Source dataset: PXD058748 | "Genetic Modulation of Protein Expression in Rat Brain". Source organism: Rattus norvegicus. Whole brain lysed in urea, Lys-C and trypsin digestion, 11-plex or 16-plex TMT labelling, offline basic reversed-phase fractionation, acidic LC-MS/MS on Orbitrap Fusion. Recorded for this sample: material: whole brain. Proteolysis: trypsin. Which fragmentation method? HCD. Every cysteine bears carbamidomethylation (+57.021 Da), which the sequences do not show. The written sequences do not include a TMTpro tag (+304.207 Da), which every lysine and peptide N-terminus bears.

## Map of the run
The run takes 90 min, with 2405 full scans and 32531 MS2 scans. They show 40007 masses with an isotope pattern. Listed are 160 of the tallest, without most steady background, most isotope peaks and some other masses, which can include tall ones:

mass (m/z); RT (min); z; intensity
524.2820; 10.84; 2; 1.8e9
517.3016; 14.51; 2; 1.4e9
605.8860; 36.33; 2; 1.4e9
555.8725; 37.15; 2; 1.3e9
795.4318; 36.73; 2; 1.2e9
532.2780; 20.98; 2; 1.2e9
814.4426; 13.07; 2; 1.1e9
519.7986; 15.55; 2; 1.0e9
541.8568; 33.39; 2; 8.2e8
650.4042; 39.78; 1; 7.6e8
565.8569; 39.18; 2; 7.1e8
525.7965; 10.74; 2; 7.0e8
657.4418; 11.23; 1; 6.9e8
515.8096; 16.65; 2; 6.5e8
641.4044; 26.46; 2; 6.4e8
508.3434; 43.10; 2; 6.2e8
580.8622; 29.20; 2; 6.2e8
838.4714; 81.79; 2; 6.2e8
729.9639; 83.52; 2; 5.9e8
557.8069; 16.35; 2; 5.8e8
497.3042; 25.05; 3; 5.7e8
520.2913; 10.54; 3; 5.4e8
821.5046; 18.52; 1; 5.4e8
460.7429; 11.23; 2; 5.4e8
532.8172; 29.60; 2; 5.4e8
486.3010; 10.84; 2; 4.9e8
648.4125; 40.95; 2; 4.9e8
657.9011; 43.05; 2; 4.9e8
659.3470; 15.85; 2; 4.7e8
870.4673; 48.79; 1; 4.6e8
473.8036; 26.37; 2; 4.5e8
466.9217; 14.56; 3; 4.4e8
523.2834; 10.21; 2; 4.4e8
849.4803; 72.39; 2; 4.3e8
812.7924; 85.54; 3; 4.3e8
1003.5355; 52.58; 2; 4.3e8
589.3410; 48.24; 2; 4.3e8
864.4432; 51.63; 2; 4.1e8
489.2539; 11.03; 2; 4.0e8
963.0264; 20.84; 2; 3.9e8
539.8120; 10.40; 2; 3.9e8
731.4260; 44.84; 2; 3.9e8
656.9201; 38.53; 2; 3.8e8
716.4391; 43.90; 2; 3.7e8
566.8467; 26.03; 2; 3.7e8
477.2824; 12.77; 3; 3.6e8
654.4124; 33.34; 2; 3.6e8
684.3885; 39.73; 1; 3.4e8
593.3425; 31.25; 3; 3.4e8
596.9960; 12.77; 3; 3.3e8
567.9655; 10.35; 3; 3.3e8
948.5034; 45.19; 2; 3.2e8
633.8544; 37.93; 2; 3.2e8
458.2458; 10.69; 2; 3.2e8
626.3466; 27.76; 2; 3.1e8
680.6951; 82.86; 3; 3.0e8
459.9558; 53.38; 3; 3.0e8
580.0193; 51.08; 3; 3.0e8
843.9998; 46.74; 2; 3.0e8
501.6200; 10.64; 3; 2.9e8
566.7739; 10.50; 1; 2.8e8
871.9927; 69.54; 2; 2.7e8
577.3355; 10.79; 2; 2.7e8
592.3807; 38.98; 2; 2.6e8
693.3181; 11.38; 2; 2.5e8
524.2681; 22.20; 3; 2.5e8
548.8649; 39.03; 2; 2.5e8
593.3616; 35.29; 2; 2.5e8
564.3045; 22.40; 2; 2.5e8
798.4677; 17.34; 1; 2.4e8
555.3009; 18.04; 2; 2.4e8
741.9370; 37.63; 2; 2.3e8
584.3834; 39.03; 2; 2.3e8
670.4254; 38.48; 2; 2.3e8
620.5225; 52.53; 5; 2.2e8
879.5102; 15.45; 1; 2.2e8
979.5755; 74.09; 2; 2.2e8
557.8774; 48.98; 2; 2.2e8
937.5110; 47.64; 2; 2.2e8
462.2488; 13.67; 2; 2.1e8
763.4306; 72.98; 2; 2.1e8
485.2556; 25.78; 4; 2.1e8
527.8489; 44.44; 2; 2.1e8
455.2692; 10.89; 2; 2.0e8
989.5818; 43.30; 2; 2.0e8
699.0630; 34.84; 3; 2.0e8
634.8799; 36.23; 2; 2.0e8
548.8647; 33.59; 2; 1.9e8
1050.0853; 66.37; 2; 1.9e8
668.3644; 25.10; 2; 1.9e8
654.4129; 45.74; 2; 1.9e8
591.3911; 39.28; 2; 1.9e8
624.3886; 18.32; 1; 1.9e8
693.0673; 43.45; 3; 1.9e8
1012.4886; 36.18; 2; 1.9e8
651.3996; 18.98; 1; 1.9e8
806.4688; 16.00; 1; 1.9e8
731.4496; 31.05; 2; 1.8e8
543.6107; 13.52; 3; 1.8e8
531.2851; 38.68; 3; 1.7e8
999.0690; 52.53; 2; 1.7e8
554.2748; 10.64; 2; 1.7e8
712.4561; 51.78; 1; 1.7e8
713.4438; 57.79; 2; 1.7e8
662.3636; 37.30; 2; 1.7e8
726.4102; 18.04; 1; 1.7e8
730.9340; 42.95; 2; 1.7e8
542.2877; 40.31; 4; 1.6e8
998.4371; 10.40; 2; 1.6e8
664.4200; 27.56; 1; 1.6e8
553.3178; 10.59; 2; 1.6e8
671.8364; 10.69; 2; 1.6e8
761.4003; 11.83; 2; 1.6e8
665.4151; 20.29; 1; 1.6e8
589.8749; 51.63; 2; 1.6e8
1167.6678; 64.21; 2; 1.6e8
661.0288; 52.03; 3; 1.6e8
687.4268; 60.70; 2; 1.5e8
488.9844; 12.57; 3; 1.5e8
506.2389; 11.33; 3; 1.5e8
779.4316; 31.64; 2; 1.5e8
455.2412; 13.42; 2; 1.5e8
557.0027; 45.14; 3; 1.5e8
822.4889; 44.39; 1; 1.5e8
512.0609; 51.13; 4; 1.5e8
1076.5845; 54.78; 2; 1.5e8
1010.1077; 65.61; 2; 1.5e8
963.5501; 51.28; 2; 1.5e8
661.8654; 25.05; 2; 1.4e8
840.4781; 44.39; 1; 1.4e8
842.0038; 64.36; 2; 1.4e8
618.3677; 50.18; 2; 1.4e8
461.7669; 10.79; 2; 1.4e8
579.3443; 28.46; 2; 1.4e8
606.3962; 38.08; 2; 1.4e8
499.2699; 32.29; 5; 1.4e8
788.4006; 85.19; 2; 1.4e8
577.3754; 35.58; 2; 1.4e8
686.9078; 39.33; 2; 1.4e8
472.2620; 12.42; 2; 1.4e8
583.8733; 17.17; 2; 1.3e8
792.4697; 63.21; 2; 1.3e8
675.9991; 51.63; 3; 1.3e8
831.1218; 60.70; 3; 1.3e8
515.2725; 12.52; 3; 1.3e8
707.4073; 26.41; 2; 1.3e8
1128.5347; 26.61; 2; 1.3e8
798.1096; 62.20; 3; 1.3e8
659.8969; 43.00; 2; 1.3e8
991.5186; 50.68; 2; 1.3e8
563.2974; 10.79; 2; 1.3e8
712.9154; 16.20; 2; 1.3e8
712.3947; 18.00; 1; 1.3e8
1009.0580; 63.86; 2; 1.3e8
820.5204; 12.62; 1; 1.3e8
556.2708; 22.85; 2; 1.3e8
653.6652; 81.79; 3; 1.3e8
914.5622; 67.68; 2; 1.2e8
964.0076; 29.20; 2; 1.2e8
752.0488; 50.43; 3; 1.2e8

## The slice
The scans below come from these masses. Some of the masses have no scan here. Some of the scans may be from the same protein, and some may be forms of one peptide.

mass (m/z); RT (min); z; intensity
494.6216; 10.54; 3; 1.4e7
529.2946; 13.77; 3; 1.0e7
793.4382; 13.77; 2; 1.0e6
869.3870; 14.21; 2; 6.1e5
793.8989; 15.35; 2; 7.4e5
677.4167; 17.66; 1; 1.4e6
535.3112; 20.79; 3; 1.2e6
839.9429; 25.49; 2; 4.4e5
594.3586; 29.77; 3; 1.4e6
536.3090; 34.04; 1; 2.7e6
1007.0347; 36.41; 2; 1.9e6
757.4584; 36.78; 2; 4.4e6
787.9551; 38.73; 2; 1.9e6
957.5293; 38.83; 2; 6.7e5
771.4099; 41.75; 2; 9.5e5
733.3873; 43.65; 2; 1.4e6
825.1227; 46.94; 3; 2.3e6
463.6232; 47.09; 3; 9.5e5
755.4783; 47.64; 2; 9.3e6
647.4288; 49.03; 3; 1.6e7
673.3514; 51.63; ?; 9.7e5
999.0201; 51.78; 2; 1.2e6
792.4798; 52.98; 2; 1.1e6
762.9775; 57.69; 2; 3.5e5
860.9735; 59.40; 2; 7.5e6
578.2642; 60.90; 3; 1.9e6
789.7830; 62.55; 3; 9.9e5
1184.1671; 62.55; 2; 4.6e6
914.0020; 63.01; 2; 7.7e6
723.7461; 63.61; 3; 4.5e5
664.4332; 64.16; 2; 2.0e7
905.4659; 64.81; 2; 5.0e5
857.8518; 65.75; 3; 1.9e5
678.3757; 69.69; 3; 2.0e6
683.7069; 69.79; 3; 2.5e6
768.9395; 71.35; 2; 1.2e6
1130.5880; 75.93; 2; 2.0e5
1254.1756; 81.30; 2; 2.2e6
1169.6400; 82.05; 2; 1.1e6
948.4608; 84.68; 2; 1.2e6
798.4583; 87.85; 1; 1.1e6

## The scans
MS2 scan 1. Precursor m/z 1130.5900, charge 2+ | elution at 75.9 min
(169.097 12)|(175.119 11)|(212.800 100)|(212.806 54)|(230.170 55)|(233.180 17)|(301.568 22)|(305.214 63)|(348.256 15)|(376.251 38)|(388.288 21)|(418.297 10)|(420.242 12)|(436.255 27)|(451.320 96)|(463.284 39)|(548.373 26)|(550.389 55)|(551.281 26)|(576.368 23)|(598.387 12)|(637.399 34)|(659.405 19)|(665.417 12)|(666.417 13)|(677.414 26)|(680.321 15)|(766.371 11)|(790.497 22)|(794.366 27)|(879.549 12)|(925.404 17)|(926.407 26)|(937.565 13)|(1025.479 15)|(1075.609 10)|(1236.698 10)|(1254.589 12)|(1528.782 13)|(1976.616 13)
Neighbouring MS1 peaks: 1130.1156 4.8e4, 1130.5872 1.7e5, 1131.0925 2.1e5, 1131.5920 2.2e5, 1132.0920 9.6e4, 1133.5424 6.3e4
Peptide: MDENMVIDETLDVK (very strong)
Annotated peaks: cleaved tag 305.214, b1 436.255, y1 451.320, y2 550.389, b2 551.281, y3 665.417, b3 680.321, a4 766.371, b4 794.366, y5 879.549, b5 925.404, y8 1236.698

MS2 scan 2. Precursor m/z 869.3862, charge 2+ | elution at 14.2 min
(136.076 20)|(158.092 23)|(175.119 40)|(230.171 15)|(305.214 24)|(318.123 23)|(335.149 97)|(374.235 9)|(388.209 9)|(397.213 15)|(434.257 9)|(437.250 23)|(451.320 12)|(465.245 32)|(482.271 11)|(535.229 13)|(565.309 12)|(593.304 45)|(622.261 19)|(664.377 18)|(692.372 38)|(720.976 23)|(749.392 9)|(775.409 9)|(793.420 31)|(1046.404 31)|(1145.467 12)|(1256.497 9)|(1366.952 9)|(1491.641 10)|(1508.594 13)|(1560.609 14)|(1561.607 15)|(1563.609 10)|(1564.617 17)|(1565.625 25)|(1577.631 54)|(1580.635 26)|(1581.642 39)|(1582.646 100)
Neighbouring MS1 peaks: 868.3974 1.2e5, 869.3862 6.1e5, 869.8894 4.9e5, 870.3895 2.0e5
Peptide: CQVTYCSAECR (very strong)
Annotated peaks: imm(Y) 136.076, y1-NH3 158.092, y1 175.119, cleaved tag 305.214, y2-NH3 318.123, y2 335.149, a1 437.250, b1 465.245, y4 535.229, a2 565.309, b2 593.304, y5 622.261, a3 664.377, b3 692.372, b4-H2O 775.409, b4 793.420, y8 1046.404, y9 1145.467, y10-NH3 1256.497

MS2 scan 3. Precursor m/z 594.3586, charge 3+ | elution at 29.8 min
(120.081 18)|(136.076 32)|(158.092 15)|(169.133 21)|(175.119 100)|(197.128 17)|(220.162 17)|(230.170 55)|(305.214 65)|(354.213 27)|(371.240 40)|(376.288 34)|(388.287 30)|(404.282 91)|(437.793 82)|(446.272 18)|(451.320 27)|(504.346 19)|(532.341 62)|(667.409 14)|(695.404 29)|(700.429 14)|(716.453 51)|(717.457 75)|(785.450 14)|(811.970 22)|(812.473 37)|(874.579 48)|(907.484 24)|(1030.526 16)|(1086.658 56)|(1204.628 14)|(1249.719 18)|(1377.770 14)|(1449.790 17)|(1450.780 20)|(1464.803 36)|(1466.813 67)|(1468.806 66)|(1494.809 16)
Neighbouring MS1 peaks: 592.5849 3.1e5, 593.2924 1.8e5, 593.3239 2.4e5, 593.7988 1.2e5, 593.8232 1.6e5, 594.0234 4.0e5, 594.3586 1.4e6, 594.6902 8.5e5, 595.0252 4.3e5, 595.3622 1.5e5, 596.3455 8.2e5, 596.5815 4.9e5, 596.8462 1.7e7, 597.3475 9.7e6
Peptide: VQYPDAKPVR (very strong)
Annotated peaks: imm(Y) 136.076, y1-NH3 158.092, internal-PV-CO 169.133, y1 175.119, internal-PV 197.128, cleaved tag 305.214, y3-NH3 354.213, y3 371.240, a1 376.288, b1 404.282, y5 2+ 437.793, a2 504.346, b2 532.341, a3 667.409, b3 695.404, y5 874.579, b5 907.484, y7 1086.658, y8 1249.719, y9 1377.770

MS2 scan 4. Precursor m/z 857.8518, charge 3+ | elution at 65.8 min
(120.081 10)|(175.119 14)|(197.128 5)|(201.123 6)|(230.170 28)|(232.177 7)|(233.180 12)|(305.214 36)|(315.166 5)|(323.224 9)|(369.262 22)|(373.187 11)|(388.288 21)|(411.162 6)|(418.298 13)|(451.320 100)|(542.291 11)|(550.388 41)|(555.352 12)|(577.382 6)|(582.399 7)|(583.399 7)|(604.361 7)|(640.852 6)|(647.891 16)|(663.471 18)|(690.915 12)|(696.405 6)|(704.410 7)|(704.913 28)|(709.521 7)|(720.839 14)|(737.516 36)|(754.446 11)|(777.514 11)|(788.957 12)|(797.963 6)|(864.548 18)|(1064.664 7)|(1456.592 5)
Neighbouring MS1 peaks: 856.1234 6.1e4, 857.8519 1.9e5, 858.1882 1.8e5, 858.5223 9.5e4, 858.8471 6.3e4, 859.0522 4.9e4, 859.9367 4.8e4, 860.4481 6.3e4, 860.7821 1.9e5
Peptide: KPFQANNVSLSNLVK (very strong)
Annotated peaks: imm(F) 120.081, internal-SL 201.123, cleaved tag 305.214, internal-LSN 315.166, b1 2+ 369.262, internal-PFQ 373.187, y1 451.320, y2 550.388, b4 2+ 555.352, b6 2+ 647.891, y3 663.471, b7 2+ 704.913, a1 709.521, b1 737.516, b8 2+ 754.446, y4 777.514, b9-H2O 2+ 788.957, b9 2+ 797.963, y5 864.548, y7 1064.664

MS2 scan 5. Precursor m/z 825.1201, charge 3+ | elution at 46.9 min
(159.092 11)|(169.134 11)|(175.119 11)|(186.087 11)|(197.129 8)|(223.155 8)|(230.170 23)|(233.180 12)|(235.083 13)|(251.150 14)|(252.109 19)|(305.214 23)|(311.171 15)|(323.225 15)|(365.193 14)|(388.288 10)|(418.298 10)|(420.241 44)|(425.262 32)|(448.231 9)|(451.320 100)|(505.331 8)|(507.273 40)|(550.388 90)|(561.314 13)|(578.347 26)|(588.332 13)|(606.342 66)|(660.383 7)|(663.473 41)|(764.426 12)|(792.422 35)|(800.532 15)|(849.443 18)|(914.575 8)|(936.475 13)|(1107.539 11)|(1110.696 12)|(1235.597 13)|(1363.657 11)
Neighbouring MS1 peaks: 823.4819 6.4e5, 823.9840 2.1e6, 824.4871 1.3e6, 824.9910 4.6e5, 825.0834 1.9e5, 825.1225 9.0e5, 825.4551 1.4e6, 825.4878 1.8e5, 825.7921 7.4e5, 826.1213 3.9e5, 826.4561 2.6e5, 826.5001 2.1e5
Peptide: DSVWGSGGGQQPVNHLVK (very strong)
Annotated peaks: imm(W) 159.092, internal-PV-CO 169.134, internal-GQ 186.087, internal-PV 197.129, internal-HL-CO 223.155, internal-HL 251.150, internal-NH 252.109, cleaved tag 305.214, internal-PVN 311.171, internal-NHL 365.193, b1 420.241, internal-PVNH 448.231, y1 451.320, b2 507.273, y2 550.388, internal-PVNHL 561.314, a3 578.347, b3-H2O 588.332, b3 606.342, internal-PVNHLV 660.383, y3 663.473, a4 764.426, b4 792.422, y4 800.532, b5 849.443, y5 914.575, b6 936.475, b9 1107.539, y7 1110.696, b10 1235.597, b11 1363.657

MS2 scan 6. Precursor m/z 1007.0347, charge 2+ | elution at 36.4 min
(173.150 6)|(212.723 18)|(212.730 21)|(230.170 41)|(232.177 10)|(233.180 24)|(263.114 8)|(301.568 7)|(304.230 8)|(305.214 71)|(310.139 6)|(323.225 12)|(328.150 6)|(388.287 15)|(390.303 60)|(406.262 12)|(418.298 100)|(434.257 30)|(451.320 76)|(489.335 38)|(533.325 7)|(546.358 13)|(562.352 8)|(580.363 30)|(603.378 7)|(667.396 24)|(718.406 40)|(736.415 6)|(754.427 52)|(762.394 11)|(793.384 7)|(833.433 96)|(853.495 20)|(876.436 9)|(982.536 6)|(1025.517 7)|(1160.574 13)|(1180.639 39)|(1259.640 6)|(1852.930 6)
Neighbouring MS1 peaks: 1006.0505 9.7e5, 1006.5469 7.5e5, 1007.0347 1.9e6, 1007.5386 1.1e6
Peptide: IAGGDDPTEVSSEK (very strong)
Annotated peaks: cleaved tag 305.214, internal-PTE-H2O 310.139, internal-PTE 328.150, a1 390.303, b1 418.298, y1 451.320, b2 489.335, b3 546.358, y2-H2O 562.352, y2 580.363, b4 603.378, y3 667.396, b5 718.406, y4-H2O 736.415, y4 754.427, b6 833.433, y5 853.495, y6 982.536, b9 1160.574, y8 1180.639, b10 1259.640

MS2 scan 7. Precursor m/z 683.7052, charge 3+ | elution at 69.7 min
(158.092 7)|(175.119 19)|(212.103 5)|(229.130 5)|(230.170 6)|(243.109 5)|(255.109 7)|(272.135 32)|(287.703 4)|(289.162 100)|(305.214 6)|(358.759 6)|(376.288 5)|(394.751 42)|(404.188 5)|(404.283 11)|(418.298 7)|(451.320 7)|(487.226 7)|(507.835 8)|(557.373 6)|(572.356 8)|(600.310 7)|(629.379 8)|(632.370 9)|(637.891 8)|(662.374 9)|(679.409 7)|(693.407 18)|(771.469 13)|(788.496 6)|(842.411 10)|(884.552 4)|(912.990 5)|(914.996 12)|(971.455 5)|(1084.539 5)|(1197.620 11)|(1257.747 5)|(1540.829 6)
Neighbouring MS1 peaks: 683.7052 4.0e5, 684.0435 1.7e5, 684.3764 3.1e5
Peptide: IRVDILENQLM(ox)DNR (very strong)
Annotated peaks: y1-NH3 158.092, y1 175.119, internal-NQ 243.109, y2-NH3 272.135, b2 2+ 287.703, y2 289.162, cleaved tag 305.214, b4 2+ 394.751, y3 404.188, b1 418.298, y4-CH4SO 487.226, b6 2+ 507.835, b2-NH3 557.373, b7 2+ 572.356, y5-CH4SO 600.310, b8 2+ 629.379, prec-CH4SO 3+ 662.374, b9 2+ 693.407, b4-NH3 771.469, b4 788.496, y7-CH4SO 842.411, b5-NH3 884.552, y8-CH4SO 971.455, y9-CH4SO 1084.539, y10-CH4SO 1197.620, b8 1257.747

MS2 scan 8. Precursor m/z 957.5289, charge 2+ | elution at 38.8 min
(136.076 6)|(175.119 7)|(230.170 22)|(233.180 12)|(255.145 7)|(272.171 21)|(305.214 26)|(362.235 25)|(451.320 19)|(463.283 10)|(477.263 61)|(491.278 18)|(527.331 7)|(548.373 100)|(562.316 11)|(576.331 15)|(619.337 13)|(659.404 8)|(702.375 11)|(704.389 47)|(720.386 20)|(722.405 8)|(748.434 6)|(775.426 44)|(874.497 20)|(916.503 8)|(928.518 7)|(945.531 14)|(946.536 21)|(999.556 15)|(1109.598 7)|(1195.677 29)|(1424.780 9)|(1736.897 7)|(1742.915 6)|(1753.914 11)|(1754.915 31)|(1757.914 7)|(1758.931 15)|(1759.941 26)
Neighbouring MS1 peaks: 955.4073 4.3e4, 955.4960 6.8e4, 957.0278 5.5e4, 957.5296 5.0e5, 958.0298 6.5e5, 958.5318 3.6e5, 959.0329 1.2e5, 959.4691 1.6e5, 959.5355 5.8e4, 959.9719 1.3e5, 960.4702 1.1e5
Peptide: GDVQAVAYEEPK (very strong)
Annotated peaks: imm(Y) 136.076, cleaved tag 305.214, b1 362.235, y1 451.320, b2 477.263, y2 548.373, b3 576.331, y3-H2O 659.404, b4 704.389, b5 775.426, b6 874.497, b7 945.531

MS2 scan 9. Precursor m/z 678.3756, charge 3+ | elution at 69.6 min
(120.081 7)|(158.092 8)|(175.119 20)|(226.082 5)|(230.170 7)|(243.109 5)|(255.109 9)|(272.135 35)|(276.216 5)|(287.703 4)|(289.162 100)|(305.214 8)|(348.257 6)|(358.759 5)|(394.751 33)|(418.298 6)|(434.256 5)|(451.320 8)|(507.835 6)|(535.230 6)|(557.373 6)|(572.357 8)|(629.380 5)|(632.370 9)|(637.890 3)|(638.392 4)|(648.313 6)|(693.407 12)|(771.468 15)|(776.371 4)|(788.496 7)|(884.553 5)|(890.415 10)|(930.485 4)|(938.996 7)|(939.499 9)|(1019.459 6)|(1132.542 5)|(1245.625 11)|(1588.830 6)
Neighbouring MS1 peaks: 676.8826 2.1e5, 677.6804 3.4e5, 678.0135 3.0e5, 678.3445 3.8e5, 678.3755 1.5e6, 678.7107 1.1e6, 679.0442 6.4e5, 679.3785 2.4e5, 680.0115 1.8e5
Relative to scan 7, the neutral mass is about 15.99 Da lighter. Recurring here: that scan's b4, b4 2+, b6 2+, b7 2+, b8 2+, b9 2+, y1 and y2.
Peptide: IRVDILENQLMDNR (very strong)
Annotated peaks: y1-NH3 158.092, y1 175.119, internal-NQ 243.109, y2-NH3 272.135, b2 2+ 287.703, y2 289.162, cleaved tag 305.214, b4 2+ 394.751, b1 418.298, b6 2+ 507.835, y4 535.230, b2-NH3 557.373, b7 2+ 572.357, b8 2+ 629.380, y5 648.313, b9 2+ 693.407, b4-NH3 771.468, y6 776.371, b4 788.496, b5-NH3 884.553, y7 890.415, y8 1019.459, y9 1132.542, y10 1245.625

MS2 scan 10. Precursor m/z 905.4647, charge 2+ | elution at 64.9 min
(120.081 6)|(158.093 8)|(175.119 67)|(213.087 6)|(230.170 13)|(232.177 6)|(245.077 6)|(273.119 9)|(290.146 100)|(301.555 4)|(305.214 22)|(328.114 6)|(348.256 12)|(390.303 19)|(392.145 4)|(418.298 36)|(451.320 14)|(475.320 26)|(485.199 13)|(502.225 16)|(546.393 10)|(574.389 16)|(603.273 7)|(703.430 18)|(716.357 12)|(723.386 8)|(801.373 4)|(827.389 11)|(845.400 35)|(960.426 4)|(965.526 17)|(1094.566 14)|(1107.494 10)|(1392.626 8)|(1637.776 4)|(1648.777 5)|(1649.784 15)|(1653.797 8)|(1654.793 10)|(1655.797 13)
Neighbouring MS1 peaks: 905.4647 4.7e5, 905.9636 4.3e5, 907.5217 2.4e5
Peptide: LGVEFDEITPDDR (very strong)
Annotated peaks: imm(F) 120.081, y1-NH3 158.093, y1 175.119, internal-PD 213.087, internal-DE 245.077, y2-NH3 273.119, y2 290.146, cleaved tag 305.214, internal-PDD 328.114, a1 390.303, internal-EFD 392.145, b1 418.298, b2 475.320, y4-NH3 485.199, y4 502.225, a3 546.393, b3 574.389, y5 603.273, b4 703.430, y6 716.357, y7-H2O 827.389, y7 845.400, y8 960.426, b6 965.526, b7 1094.566, y9 1107.494, y12 1392.626

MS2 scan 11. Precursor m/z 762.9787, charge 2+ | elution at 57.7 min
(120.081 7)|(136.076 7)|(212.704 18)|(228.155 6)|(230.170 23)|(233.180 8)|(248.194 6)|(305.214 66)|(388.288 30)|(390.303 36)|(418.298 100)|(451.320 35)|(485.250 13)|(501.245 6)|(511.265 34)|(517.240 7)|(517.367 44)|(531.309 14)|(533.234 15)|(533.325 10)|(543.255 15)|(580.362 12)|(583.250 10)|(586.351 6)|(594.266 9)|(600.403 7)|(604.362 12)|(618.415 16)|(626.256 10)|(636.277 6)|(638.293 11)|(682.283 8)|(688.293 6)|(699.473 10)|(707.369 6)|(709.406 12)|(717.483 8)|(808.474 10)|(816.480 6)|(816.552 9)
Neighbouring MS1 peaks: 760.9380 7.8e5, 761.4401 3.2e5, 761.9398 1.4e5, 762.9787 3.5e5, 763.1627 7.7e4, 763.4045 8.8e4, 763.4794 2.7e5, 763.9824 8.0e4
Peptide: LVTVVEEK (very strong)
Annotated peaks: cleaved tag 305.214, a1 390.303, b1 418.298, y1 451.320, b2 517.367, y2 580.362, b3-H2O 600.403, b3 618.415, b4-H2O 699.473, y3 709.406, b4 717.483, y4 808.474, b5 816.552

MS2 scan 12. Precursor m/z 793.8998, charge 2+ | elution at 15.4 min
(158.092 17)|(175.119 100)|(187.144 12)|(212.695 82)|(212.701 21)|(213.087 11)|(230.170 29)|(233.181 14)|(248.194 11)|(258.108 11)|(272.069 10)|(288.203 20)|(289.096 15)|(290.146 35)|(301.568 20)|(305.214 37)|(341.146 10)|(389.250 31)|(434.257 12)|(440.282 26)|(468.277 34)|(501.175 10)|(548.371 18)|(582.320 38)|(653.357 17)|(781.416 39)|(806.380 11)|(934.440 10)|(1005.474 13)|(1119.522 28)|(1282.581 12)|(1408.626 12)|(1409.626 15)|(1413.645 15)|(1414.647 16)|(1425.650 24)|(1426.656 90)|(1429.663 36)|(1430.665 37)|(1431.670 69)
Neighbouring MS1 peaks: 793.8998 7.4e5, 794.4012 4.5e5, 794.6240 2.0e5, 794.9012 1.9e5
Peptide: YNAQCQETIR (very strong)
Annotated peaks: y1-NH3 158.092, y1 175.119, y2 288.203, cleaved tag 305.214, y3 389.250, a1 440.282, b1 468.277, b2 582.320, b3 653.357, b4 781.416, y6 806.380, y7 934.440, y8 1005.474, y9 1119.522

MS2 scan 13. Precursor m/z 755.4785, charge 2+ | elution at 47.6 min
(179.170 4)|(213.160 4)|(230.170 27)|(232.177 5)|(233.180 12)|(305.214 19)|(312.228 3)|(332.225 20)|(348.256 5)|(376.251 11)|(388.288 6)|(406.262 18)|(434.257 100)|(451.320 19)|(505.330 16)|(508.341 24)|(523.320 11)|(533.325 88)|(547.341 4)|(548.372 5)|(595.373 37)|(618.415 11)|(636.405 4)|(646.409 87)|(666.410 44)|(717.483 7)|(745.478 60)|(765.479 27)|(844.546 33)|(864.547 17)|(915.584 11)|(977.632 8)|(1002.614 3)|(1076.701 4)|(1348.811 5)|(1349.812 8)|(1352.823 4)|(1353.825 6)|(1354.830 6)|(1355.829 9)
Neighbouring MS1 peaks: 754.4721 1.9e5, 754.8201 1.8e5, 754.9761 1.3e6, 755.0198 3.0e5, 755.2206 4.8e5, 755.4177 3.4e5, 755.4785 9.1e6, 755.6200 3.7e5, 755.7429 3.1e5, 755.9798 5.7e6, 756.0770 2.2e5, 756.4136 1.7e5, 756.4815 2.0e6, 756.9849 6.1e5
Peptide: EVIVVASGK (very strong)
Annotated peaks: internal-VI 213.160, cleaved tag 305.214, internal-VIV 312.228, a1 406.262, b1 434.257, y1 451.320, a2 505.330, y2 508.341, b2 533.325, y3 595.373, a3 618.415, b3 646.409, y4 666.410, a4 717.483, b4 745.478, y5 765.479, b5 844.546, y6 864.547, b6 915.584, y7 977.632, b7 1002.614, y8 1076.701

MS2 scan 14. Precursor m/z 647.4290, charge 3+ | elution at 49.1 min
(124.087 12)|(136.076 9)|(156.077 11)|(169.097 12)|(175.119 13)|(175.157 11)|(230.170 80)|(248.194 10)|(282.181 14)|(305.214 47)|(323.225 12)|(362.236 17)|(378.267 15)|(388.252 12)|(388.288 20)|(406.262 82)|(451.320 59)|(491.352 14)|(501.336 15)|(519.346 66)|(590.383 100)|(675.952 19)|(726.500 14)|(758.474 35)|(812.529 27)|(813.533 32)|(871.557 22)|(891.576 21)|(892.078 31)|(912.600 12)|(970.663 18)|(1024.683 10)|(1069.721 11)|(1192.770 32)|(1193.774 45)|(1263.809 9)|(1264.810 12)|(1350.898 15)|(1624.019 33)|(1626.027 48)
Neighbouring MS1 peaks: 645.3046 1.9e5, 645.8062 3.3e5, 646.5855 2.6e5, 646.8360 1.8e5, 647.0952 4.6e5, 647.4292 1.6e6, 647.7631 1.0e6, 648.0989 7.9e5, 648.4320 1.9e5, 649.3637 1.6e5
Peptide: TIAPALVSKK (very strong)
Annotated peaks: internal-AP 169.097, internal-IAP 282.181, cleaved tag 305.214, a1 378.267, b1 406.262, y1 451.320, a2 491.352, b2-H2O 501.336, b2 519.346, b3 590.383, y7 2+ 675.952, b5 758.474, b6 871.557, y3 970.663, y4 1069.721, y7 1350.898

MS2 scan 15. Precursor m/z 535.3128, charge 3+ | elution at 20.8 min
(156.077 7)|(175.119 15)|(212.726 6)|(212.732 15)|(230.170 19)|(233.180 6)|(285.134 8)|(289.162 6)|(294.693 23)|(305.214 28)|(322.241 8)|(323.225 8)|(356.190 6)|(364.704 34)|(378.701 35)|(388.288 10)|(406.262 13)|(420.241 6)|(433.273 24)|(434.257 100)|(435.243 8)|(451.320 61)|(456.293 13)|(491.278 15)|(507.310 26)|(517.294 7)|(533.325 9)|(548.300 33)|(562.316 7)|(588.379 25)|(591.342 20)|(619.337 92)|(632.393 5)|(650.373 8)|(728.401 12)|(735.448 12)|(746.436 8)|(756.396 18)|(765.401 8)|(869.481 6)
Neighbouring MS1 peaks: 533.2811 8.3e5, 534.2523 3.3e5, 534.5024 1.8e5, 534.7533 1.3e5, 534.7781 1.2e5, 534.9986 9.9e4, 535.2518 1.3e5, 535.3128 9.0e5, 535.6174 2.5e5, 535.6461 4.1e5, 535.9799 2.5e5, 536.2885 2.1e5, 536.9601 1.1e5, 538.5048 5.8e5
Peptide: ENAHLFHK (very strong)
Annotated peaks: internal-FH 285.134, y2 2+ 294.693, cleaved tag 305.214, b4 2+ 378.701, a1 406.262, b1 434.257, b5 2+ 435.243, y1 451.320, b2 548.300, y2 588.379, a3 591.342, b3 619.337, a4 728.401, y3 735.448, b4 756.396, b5 869.481

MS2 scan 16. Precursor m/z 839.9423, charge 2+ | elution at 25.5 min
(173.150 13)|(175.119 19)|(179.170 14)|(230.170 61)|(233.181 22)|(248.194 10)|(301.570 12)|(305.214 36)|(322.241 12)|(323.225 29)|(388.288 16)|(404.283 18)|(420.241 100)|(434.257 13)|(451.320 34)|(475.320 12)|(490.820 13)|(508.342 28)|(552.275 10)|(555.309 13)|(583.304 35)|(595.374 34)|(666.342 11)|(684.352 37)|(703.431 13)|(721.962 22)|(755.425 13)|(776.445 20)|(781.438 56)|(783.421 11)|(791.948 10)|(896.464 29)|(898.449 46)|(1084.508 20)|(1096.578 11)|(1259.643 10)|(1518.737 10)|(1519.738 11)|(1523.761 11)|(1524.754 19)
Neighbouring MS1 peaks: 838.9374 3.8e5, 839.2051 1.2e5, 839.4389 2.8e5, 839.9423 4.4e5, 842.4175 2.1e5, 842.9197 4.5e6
Peptide: DYTVDGESGK (very strong)
Annotated peaks: cleaved tag 305.214, b1 420.241, y1 451.320, y2 508.342, a2 555.309, b2 583.304, y3 595.374, b3-H2O 666.342, b3 684.352, a4 755.425, y5 781.438, b4 783.421, y6 896.464, b5 898.449, b7 1084.508, y8 1096.578, y9 1259.643

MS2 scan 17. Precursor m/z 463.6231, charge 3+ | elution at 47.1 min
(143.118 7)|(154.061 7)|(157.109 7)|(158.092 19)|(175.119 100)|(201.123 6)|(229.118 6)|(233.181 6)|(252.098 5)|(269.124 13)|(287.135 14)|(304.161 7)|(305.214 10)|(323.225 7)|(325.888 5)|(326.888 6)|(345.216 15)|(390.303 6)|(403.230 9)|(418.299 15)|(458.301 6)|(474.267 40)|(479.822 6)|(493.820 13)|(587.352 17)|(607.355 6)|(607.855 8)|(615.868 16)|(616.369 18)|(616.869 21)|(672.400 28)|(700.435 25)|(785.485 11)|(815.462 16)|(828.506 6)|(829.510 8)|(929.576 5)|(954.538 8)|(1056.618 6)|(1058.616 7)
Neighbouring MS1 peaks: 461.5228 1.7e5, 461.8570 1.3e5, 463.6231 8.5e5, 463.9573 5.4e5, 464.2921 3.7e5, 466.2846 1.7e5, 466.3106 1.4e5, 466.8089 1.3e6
Peptide: IRDLIAVER (very strong)
Annotated peaks: y1-H2O 157.109, y1-NH3 158.092, y1 175.119, internal-DL-CO 201.123, internal-DL 229.118, y2-NH3 287.135, y2 304.161, cleaved tag 305.214, b3 2+ 345.216, a1 390.303, y3 403.230, b1 418.299, b5 2+ 458.301, y4 474.267, b6 2+ 493.820, y5 587.352, b3-NH3 672.400, y6 700.435, b4-NH3 785.485, y7 815.462, y8-NH3 954.538

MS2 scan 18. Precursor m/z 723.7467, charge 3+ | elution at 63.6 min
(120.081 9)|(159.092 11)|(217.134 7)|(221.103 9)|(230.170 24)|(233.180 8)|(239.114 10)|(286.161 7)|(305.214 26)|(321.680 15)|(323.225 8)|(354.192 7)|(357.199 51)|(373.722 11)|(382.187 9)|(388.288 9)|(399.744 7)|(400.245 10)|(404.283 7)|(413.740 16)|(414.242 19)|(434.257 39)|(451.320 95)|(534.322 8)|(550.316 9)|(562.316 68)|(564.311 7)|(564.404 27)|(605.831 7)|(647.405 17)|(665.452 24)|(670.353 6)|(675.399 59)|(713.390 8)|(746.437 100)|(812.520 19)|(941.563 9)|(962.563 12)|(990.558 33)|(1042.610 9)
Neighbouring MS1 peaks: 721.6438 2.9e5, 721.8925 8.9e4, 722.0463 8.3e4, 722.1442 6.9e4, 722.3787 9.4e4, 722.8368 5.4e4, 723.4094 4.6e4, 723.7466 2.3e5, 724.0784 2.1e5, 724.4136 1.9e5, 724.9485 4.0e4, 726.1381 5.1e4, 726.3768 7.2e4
Peptide: EQIAPFHTEFTIK (very strong)
Annotated peaks: imm(F) 120.081, internal-HT-H2O 221.103, internal-HT 239.114, cleaved tag 305.214, internal-PFH 382.187, b1 434.257, y1 451.320, a2 534.322, b2 562.316, b7 2+ 564.311, y2 564.404, b8-H2O 2+ 605.831, a3 647.405, y3 665.452, b9-H2O 2+ 670.353, b3 675.399, b4 746.437, y4 812.520, y5 941.563, a6 962.563, b6 990.558, y6 1042.610

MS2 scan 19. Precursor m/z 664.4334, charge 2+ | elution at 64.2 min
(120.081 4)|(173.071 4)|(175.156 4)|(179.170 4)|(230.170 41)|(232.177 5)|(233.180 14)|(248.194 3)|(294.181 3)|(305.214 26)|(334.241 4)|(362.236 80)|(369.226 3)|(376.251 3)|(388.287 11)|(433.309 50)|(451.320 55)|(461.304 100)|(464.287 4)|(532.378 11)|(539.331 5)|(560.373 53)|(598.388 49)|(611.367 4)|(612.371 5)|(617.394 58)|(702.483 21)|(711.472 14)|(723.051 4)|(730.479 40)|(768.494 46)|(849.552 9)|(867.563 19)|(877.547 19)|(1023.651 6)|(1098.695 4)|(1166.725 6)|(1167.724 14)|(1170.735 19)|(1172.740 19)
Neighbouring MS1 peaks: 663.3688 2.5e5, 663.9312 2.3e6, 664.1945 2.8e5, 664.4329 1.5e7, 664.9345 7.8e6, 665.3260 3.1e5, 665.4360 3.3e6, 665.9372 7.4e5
Peptide: GVVGLFK (very strong)
Annotated peaks: imm(F) 120.081, cleaved tag 305.214, a1 334.241, b1 362.236, a2 433.309, y1 451.320, b2 461.304, a3 532.378, b3 560.373, y2 598.388, b4 617.394, a5 702.483, y3 711.472, b5 730.479, y4 768.494, a6 849.552, y5 867.563, b6 877.547

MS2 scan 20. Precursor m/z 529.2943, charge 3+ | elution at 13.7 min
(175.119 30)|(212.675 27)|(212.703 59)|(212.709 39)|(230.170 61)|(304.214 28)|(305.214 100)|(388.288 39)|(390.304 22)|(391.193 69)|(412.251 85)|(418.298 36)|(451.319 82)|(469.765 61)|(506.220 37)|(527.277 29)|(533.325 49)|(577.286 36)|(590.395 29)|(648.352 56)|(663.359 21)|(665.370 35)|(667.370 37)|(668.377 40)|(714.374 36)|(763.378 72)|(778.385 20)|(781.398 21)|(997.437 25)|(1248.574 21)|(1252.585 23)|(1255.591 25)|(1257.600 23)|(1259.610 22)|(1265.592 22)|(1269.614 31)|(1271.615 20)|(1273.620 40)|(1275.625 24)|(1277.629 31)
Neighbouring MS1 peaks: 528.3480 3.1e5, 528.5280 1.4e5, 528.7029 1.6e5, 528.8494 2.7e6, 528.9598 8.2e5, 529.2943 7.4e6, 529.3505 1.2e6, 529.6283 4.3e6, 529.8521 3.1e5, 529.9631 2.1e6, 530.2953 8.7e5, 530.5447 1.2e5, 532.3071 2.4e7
Peptide: LDDDSERK (very strong)
Annotated peaks: y2 2+ 304.214, cleaved tag 305.214, a1 390.304, y4 2+ 412.251, b1 418.298, y1 451.319, y5 2+ 469.765, y6 2+ 527.277, b2 533.325, y2-NH3 590.395, b3 648.352, b4 763.378

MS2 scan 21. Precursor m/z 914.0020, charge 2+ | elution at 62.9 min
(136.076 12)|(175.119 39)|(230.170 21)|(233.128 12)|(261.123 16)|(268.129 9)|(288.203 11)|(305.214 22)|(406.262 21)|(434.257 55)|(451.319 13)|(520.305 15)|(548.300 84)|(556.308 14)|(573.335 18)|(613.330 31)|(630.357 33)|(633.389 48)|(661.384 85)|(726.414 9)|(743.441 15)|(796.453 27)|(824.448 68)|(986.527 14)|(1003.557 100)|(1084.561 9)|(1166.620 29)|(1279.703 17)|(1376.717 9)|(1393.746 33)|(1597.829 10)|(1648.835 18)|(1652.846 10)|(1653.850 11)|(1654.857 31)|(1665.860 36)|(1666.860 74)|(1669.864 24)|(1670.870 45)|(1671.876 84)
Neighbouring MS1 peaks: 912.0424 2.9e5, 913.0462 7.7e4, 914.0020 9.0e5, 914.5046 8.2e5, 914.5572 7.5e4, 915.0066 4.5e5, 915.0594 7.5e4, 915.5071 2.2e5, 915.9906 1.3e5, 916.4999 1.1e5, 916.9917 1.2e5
Peptide: ENLYPYLGPSTLR (very strong)
Annotated peaks: imm(Y) 136.076, y1 175.119, internal-YP-CO 233.128, internal-YP 261.123, y2 288.203, cleaved tag 305.214, a1 406.262, b1 434.257, a2 520.305, b2 548.300, y5-NH3 556.308, y5 573.335, y6-NH3 613.330, y6 630.357, a3 633.389, b3 661.384, y7-NH3 726.414, y7 743.441, a4 796.453, b4 824.448, y9-NH3 986.527, y9 1003.557, b6 1084.561, y10 1166.620, y11 1279.703, y12-NH3 1376.717, y12 1393.746

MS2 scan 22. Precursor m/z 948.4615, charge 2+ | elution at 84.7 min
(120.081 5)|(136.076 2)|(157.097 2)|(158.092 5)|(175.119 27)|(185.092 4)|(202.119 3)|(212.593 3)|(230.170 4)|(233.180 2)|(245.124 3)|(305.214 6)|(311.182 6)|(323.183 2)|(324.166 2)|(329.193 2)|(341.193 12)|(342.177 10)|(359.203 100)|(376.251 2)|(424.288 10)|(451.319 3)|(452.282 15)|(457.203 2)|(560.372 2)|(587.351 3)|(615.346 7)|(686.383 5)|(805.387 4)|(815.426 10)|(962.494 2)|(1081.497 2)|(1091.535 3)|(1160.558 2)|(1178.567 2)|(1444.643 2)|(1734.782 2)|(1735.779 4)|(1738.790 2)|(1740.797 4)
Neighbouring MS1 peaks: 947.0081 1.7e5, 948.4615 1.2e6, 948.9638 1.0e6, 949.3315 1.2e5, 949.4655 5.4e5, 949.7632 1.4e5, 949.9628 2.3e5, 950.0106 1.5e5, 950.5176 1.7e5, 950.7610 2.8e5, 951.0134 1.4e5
Peptide: FYAEFESLMDPSR (very strong)
Annotated peaks: imm(F) 120.081, imm(Y) 136.076, internal-PS-CO 157.097, y1-NH3 158.092, y1 175.119, internal-PS 185.092, y2-NH3 245.124, cleaved tag 305.214, y3-H2O 341.193, y3-NH3 342.177, y3 359.203, a1 424.288, b1 452.282, y4-NH3 457.203, a2 587.351, b2 615.346, b3 686.383, y7 805.387, b4 815.426, b5 962.494, y9 1081.497, b6 1091.535, b7-H2O 1160.558, b7 1178.567, y12 1444.643

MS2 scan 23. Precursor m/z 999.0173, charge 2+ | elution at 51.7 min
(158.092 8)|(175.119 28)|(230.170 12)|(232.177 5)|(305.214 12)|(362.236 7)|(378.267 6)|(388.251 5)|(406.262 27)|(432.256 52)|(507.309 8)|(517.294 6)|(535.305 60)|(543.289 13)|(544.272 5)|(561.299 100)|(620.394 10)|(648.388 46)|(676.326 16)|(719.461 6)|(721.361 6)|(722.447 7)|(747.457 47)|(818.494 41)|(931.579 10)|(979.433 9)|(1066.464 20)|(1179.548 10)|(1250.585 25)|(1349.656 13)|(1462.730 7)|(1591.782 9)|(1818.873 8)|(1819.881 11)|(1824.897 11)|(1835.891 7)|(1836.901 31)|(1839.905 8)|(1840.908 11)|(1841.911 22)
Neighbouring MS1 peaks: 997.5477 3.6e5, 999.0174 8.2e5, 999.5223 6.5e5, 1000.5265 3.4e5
Peptide: TELVAISSSEDEGSLR (very strong)
Annotated peaks: y1-NH3 158.092, y1 175.119, cleaved tag 305.214, a1 378.267, b1 406.262, y4 432.256, a2 507.309, b2-H2O 517.294, b2 535.305, y5-H2O 543.289, y5-NH3 544.272, y5 561.299, a3 620.394, b3 648.388, y6 676.326, a4 719.461, b4 747.457, b5 818.494, b6 931.579, y9 979.433, y10 1066.464, y11 1179.548, y12 1250.585, y13 1349.656, y14 1462.730, y15 1591.782

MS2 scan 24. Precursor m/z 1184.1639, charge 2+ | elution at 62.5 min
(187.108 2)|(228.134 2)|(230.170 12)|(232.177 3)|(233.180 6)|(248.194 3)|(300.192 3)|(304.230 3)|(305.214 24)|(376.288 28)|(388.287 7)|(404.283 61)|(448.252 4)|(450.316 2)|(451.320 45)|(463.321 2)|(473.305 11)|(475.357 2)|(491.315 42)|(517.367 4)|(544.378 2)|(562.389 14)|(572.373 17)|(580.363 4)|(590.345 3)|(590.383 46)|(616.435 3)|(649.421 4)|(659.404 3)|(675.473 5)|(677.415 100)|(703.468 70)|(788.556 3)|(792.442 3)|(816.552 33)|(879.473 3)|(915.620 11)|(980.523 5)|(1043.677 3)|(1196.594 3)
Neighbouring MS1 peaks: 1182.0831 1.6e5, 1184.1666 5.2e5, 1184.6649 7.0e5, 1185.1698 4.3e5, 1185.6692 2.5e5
Peptide: VSVLIVQQTDTSDPEK (very strong)
Annotated peaks: internal-SV 187.108, internal-VQ 228.134, internal-SVL 300.192, cleaved tag 305.214, a1 376.288, b1 404.283, y1 451.320, a2 463.321, b2-H2O 473.305, b2 491.315, a3 562.389, b3-H2O 572.373, y2 580.363, b3 590.383, y3-H2O 659.404, a4 675.473, y3 677.415, b4 703.468, a5 788.556, y4 792.442, b5 816.552, y5 879.473, b6 915.620, y6 980.523, b7 1043.677, y8 1196.594

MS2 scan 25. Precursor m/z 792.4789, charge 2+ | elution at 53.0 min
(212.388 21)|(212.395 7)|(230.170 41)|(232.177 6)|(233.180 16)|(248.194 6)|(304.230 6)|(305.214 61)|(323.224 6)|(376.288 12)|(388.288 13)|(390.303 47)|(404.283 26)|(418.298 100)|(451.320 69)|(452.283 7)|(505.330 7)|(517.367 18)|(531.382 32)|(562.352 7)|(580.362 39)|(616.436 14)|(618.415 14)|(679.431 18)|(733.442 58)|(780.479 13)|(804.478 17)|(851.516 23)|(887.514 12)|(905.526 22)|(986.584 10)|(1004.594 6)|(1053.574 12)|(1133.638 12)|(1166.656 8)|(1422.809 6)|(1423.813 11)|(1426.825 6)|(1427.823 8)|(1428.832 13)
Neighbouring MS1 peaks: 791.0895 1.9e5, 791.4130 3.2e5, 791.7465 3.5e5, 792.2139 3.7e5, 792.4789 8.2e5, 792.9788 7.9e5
Peptide: LLSDATVEK (very strong)
Annotated peaks: cleaved tag 305.214, a1 390.303, b1 418.298, y1 451.320, b2 531.382, y2-H2O 562.352, y2 580.362, b3 618.415, y3 679.431, b4 733.442, y4 780.479, b5 804.478, y5 851.516, b6-H2O 887.514, b6 905.526, b7-H2O 986.584, b7 1004.594, y7 1053.574, b8 1133.638, y8 1166.656

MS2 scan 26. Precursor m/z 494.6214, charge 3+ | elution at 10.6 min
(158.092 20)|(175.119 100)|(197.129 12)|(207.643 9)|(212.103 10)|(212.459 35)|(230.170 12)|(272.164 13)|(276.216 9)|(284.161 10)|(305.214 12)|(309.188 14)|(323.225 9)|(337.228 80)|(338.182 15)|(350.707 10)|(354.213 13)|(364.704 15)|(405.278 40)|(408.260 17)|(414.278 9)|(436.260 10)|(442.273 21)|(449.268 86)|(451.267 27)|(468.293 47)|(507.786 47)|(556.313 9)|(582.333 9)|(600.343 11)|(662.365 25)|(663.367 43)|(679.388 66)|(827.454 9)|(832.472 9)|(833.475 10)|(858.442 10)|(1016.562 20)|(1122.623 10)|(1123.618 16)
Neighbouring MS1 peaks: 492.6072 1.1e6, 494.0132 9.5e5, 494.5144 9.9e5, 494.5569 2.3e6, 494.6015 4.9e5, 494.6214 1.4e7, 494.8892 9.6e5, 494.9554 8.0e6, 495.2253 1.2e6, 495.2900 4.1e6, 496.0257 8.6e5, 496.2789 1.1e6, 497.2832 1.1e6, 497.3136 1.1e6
Peptide: GSPTRPNPPVR (very strong)
Annotated peaks: y1-NH3 158.092, y1 175.119, internal-PV 197.129, internal-PN 212.103, cleaved tag 305.214, y3-NH3 354.213, b2 449.268, y4-NH3 451.267, y4 468.293, b7 2+ 507.786, b8 2+ 556.313, y5 582.333, y6-NH3 662.365, y6 679.388, y9-NH3 1016.562

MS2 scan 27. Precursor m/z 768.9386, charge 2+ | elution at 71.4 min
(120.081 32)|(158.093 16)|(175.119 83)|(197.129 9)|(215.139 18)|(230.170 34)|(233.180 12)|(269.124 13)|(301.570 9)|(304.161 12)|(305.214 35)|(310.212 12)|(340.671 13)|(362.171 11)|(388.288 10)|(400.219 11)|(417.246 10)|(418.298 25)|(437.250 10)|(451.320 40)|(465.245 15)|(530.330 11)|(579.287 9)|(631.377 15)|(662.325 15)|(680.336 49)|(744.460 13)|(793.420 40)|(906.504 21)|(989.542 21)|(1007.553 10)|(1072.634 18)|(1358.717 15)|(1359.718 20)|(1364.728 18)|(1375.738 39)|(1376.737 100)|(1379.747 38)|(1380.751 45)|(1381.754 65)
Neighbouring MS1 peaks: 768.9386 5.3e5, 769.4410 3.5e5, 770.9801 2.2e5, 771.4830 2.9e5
Peptide: CNTLITLIER (very strong)
Annotated peaks: y1-NH3 158.093, y1 175.119, y2 304.161, cleaved tag 305.214, y3-NH3 400.219, y3 417.246, a1 437.250, b1 465.245, y4 530.330, b2 579.287, y5 631.377, b3-H2O 662.325, b3 680.336, y6 744.460, b4 793.420, b5 906.504, b6-H2O 989.542, b6 1007.553, y9 1072.634

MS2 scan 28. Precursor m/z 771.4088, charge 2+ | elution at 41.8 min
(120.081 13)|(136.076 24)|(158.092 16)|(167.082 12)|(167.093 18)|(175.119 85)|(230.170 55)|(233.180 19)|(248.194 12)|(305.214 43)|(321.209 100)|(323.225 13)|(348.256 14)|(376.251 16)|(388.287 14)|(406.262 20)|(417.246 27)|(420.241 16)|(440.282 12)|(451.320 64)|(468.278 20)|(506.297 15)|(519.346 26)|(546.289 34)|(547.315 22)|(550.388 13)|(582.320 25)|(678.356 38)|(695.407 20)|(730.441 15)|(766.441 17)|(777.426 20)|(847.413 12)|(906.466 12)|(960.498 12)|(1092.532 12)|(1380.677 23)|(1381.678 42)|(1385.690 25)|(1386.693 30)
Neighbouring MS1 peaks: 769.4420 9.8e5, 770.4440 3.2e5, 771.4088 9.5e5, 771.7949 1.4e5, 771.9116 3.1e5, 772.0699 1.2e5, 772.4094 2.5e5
Peptide: YNLATEEIER (very strong)
Annotated peaks: imm(Y) 136.076, y1-NH3 158.092, y1 175.119, cleaved tag 305.214, y3 417.246, a1 440.282, b1 468.278, y4 546.289, b2 582.320, b3 695.407, b4 766.441, y7 847.413, y8 960.498

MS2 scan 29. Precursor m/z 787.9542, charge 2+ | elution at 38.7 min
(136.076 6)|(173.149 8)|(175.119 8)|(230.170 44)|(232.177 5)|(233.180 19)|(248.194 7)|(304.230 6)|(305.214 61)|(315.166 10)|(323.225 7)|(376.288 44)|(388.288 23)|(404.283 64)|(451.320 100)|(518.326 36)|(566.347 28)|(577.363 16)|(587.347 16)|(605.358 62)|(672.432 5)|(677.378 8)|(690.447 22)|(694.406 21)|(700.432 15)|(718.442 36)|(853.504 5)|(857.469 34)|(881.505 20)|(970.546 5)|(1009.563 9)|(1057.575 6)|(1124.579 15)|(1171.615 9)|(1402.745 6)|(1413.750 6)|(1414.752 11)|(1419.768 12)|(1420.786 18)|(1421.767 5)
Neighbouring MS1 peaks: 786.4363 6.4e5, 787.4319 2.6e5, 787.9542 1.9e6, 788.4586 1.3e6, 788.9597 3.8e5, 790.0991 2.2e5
Peptide: VNSIYQDK (very strong)
Annotated peaks: imm(Y) 136.076, cleaved tag 305.214, internal-NSI 315.166, a1 376.288, b1 404.283, y1 451.320, b2 518.326, y2 566.347, a3 577.363, b3-H2O 587.347, b3 605.358, y3-NH3 677.378, a4 690.447, y3 694.406, b4-H2O 700.432, b4 718.442, a5 853.504, y4 857.469, b5 881.505, y5 970.546, b6 1009.563, y6 1057.575

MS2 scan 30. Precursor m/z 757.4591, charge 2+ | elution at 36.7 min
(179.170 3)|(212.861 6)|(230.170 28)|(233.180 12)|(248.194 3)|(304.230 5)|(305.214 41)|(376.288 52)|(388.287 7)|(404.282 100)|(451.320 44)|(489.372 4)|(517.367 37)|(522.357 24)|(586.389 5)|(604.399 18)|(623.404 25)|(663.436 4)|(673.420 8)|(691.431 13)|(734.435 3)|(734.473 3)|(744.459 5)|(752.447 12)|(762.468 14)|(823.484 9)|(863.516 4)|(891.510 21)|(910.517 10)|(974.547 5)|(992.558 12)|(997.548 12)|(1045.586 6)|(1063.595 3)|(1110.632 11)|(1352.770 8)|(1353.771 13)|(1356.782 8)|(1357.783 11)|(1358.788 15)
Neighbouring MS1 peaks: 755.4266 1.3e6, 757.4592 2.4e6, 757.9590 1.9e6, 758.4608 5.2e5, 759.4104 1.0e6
Peptide: VLSSAETAK (very strong)
Annotated peaks: cleaved tag 305.214, a1 376.288, b1 404.282, y1 451.320, a2 489.372, b2 517.367, y2 522.357, b3-H2O 586.389, b3 604.399, y3 623.404, a4 663.436, b4-H2O 673.420, b4 691.431, y4-H2O 734.435, a5 734.473, b5-H2O 744.459, y4 752.447, b5 762.468, y5 823.484, a6 863.516, b6 891.510, y6 910.517, b7-H2O 974.547, b7 992.558, y7 997.548, b8-H2O 1045.586, b8 1063.595, y8 1110.632

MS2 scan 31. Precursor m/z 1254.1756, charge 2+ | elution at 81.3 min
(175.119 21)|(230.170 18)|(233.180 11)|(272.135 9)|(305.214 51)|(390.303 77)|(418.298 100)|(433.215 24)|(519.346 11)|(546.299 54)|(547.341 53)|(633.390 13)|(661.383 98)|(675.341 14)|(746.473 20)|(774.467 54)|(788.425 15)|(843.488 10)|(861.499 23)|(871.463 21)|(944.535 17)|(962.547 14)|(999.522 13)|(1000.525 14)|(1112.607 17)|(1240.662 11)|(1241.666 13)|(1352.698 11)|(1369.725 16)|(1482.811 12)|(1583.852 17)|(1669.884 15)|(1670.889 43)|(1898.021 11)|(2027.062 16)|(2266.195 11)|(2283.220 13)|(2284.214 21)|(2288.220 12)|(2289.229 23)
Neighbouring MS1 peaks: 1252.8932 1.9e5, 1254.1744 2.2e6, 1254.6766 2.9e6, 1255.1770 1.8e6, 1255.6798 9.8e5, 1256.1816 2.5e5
Peptide: IENISTLQQLQM(ox)LELGSNR (very strong)
Annotated peaks: y1 175.119, y2-NH3 272.135, cleaved tag 305.214, a1 390.303, b1 418.298, y4 433.215, a2 519.346, y5 546.299, b2 547.341, a3 633.390, b3 661.383, y6 675.341, a4 746.473, b4 774.467, y7 788.425, b5-H2O 843.488, b5 861.499, y8-CH4SO 871.463, b6-H2O 944.535, b6 962.547, y9-CH4SO 999.522, y9-CH4SO isotope 1000.525, y10-CH4SO 1112.607, y11-CH4SO 1240.662, y11-CH4SO isotope 1241.666, y15-CH4SO 1669.884

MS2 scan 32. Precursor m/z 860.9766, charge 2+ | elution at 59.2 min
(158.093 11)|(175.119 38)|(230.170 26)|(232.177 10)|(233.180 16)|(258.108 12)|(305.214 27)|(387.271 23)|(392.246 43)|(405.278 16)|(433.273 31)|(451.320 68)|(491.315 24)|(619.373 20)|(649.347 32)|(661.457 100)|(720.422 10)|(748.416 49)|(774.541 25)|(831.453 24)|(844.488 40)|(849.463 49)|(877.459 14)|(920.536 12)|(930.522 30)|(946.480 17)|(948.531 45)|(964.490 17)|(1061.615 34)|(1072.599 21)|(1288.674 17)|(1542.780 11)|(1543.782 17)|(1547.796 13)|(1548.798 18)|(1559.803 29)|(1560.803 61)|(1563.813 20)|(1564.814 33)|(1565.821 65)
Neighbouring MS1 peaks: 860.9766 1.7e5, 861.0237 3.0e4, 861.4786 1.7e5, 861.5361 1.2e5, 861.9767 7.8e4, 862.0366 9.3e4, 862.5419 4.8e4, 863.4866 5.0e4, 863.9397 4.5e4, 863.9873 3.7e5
Peptide: QSEVESIQEVLR (very strong)
Annotated peaks: y1-NH3 158.093, y1 175.119, cleaved tag 305.214, y3 387.271, a1 405.278, b1 433.273, b3 649.347, a4 720.422, b4 748.416, y7 844.488, b5 877.459, b6-H2O 946.480, b6 964.490, y9 1072.599, y11 1288.674
Probably co-isolated: SVQETVLPIK/2 at m/z 861.54, with y1 451.320, b2 491.315, b3 619.373, y3 661.457, y4 774.541, b5 849.463, b6 948.531, b7 1061.615

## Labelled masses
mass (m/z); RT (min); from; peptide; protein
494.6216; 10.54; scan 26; GSPTRPNPPVR; Dpysl3
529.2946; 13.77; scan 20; LDDDSERK; Cand1
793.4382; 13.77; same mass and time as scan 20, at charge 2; LDDDSERK; Cand1
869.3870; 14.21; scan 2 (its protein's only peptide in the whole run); CQVTYCSAECR; Smyd5 (rests on one peptide)
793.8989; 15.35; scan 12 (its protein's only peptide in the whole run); YNAQCQETIR; Mdk (rests on one peptide)
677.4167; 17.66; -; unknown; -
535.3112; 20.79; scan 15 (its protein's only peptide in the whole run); ENAHLFHK; Slco1c1 (rests on one peptide)
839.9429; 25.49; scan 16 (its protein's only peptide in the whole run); DYTVDGESGK; Srp68 (rests on one peptide)
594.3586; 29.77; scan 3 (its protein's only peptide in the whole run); VQYPDAKPVR; Arih1 (rests on one peptide)
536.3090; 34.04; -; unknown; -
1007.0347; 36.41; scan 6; IAGGDDPTEVSSEK; Kif13b
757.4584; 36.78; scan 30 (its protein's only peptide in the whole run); VLSSAETAK; Sart3 (rests on one peptide)
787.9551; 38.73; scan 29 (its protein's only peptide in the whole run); VNSIYQDK; Acan (rests on one peptide)
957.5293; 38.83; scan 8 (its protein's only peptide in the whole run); GDVQAVAYEEPK; Smad1 (rests on one peptide)
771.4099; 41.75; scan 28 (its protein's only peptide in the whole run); YNLATEEIER; Tbc1d9 (rests on one peptide)
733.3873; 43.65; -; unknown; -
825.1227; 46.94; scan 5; DSVWGSGGGQQPVNHLVK; Pdcd4
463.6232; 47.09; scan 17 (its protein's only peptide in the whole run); IRDLIAVER; Ngly1 (rests on one peptide)
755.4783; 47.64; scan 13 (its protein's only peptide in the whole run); EVIVVASGK; Nubpl (rests on one peptide)
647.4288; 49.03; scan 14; TIAPALVSKK; Eno1
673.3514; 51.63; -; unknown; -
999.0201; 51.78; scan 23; TELVAISSSEDEGSLR; Macf1
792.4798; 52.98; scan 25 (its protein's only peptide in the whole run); LLSDATVEK; Fam50a (rests on one peptide)
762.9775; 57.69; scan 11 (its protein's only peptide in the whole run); LVTVVEEK; Srcap (rests on one peptide)
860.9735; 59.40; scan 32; QSEVESIQEVLR; Macf1
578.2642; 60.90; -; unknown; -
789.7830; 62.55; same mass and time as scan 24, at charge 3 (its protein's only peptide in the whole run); VSVLIVQQTDTSDPEK; Rangap1 (rests on one peptide)
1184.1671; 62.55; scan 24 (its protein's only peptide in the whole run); VSVLIVQQTDTSDPEK; Rangap1 (rests on one peptide)
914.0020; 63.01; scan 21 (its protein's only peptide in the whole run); ENLYPYLGPSTLR; Vps45 (rests on one peptide)
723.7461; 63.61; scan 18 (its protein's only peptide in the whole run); EQIAPFHTEFTIK; Cog3 (rests on one peptide)
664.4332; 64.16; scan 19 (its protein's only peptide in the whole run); GVVGLFK; Sbf1 (rests on one peptide)
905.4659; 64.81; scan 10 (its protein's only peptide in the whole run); LGVEFDEITPDDR; Fabp4 (rests on one peptide)
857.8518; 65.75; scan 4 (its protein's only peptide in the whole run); KPFQANNVSLSNLVK; Gba2 (rests on one peptide)
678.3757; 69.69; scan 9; IRVDILENQLMDNR; Gstm7
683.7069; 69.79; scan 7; IRVDILENQLM(ox)DNR; Gstm7
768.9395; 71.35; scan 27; CNTLITLIER; Smarca5
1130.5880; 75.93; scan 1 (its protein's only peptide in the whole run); MDENMVIDETLDVK; Aplp2 (rests on one peptide)
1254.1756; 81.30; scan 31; IENISTLQQLQM(ox)LELGSNR; Ppp1r7
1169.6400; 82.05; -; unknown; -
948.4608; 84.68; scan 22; FYAEFESLMDPSR; Rapgef4
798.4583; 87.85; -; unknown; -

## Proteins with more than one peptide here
- Scans 23 and 32: 2 peptides of Microtubule-actin cross-linking factor 1 (Macf1, D3ZHV2). These scans cover residues 572-587 and 1267-1278 of its 5430 residues.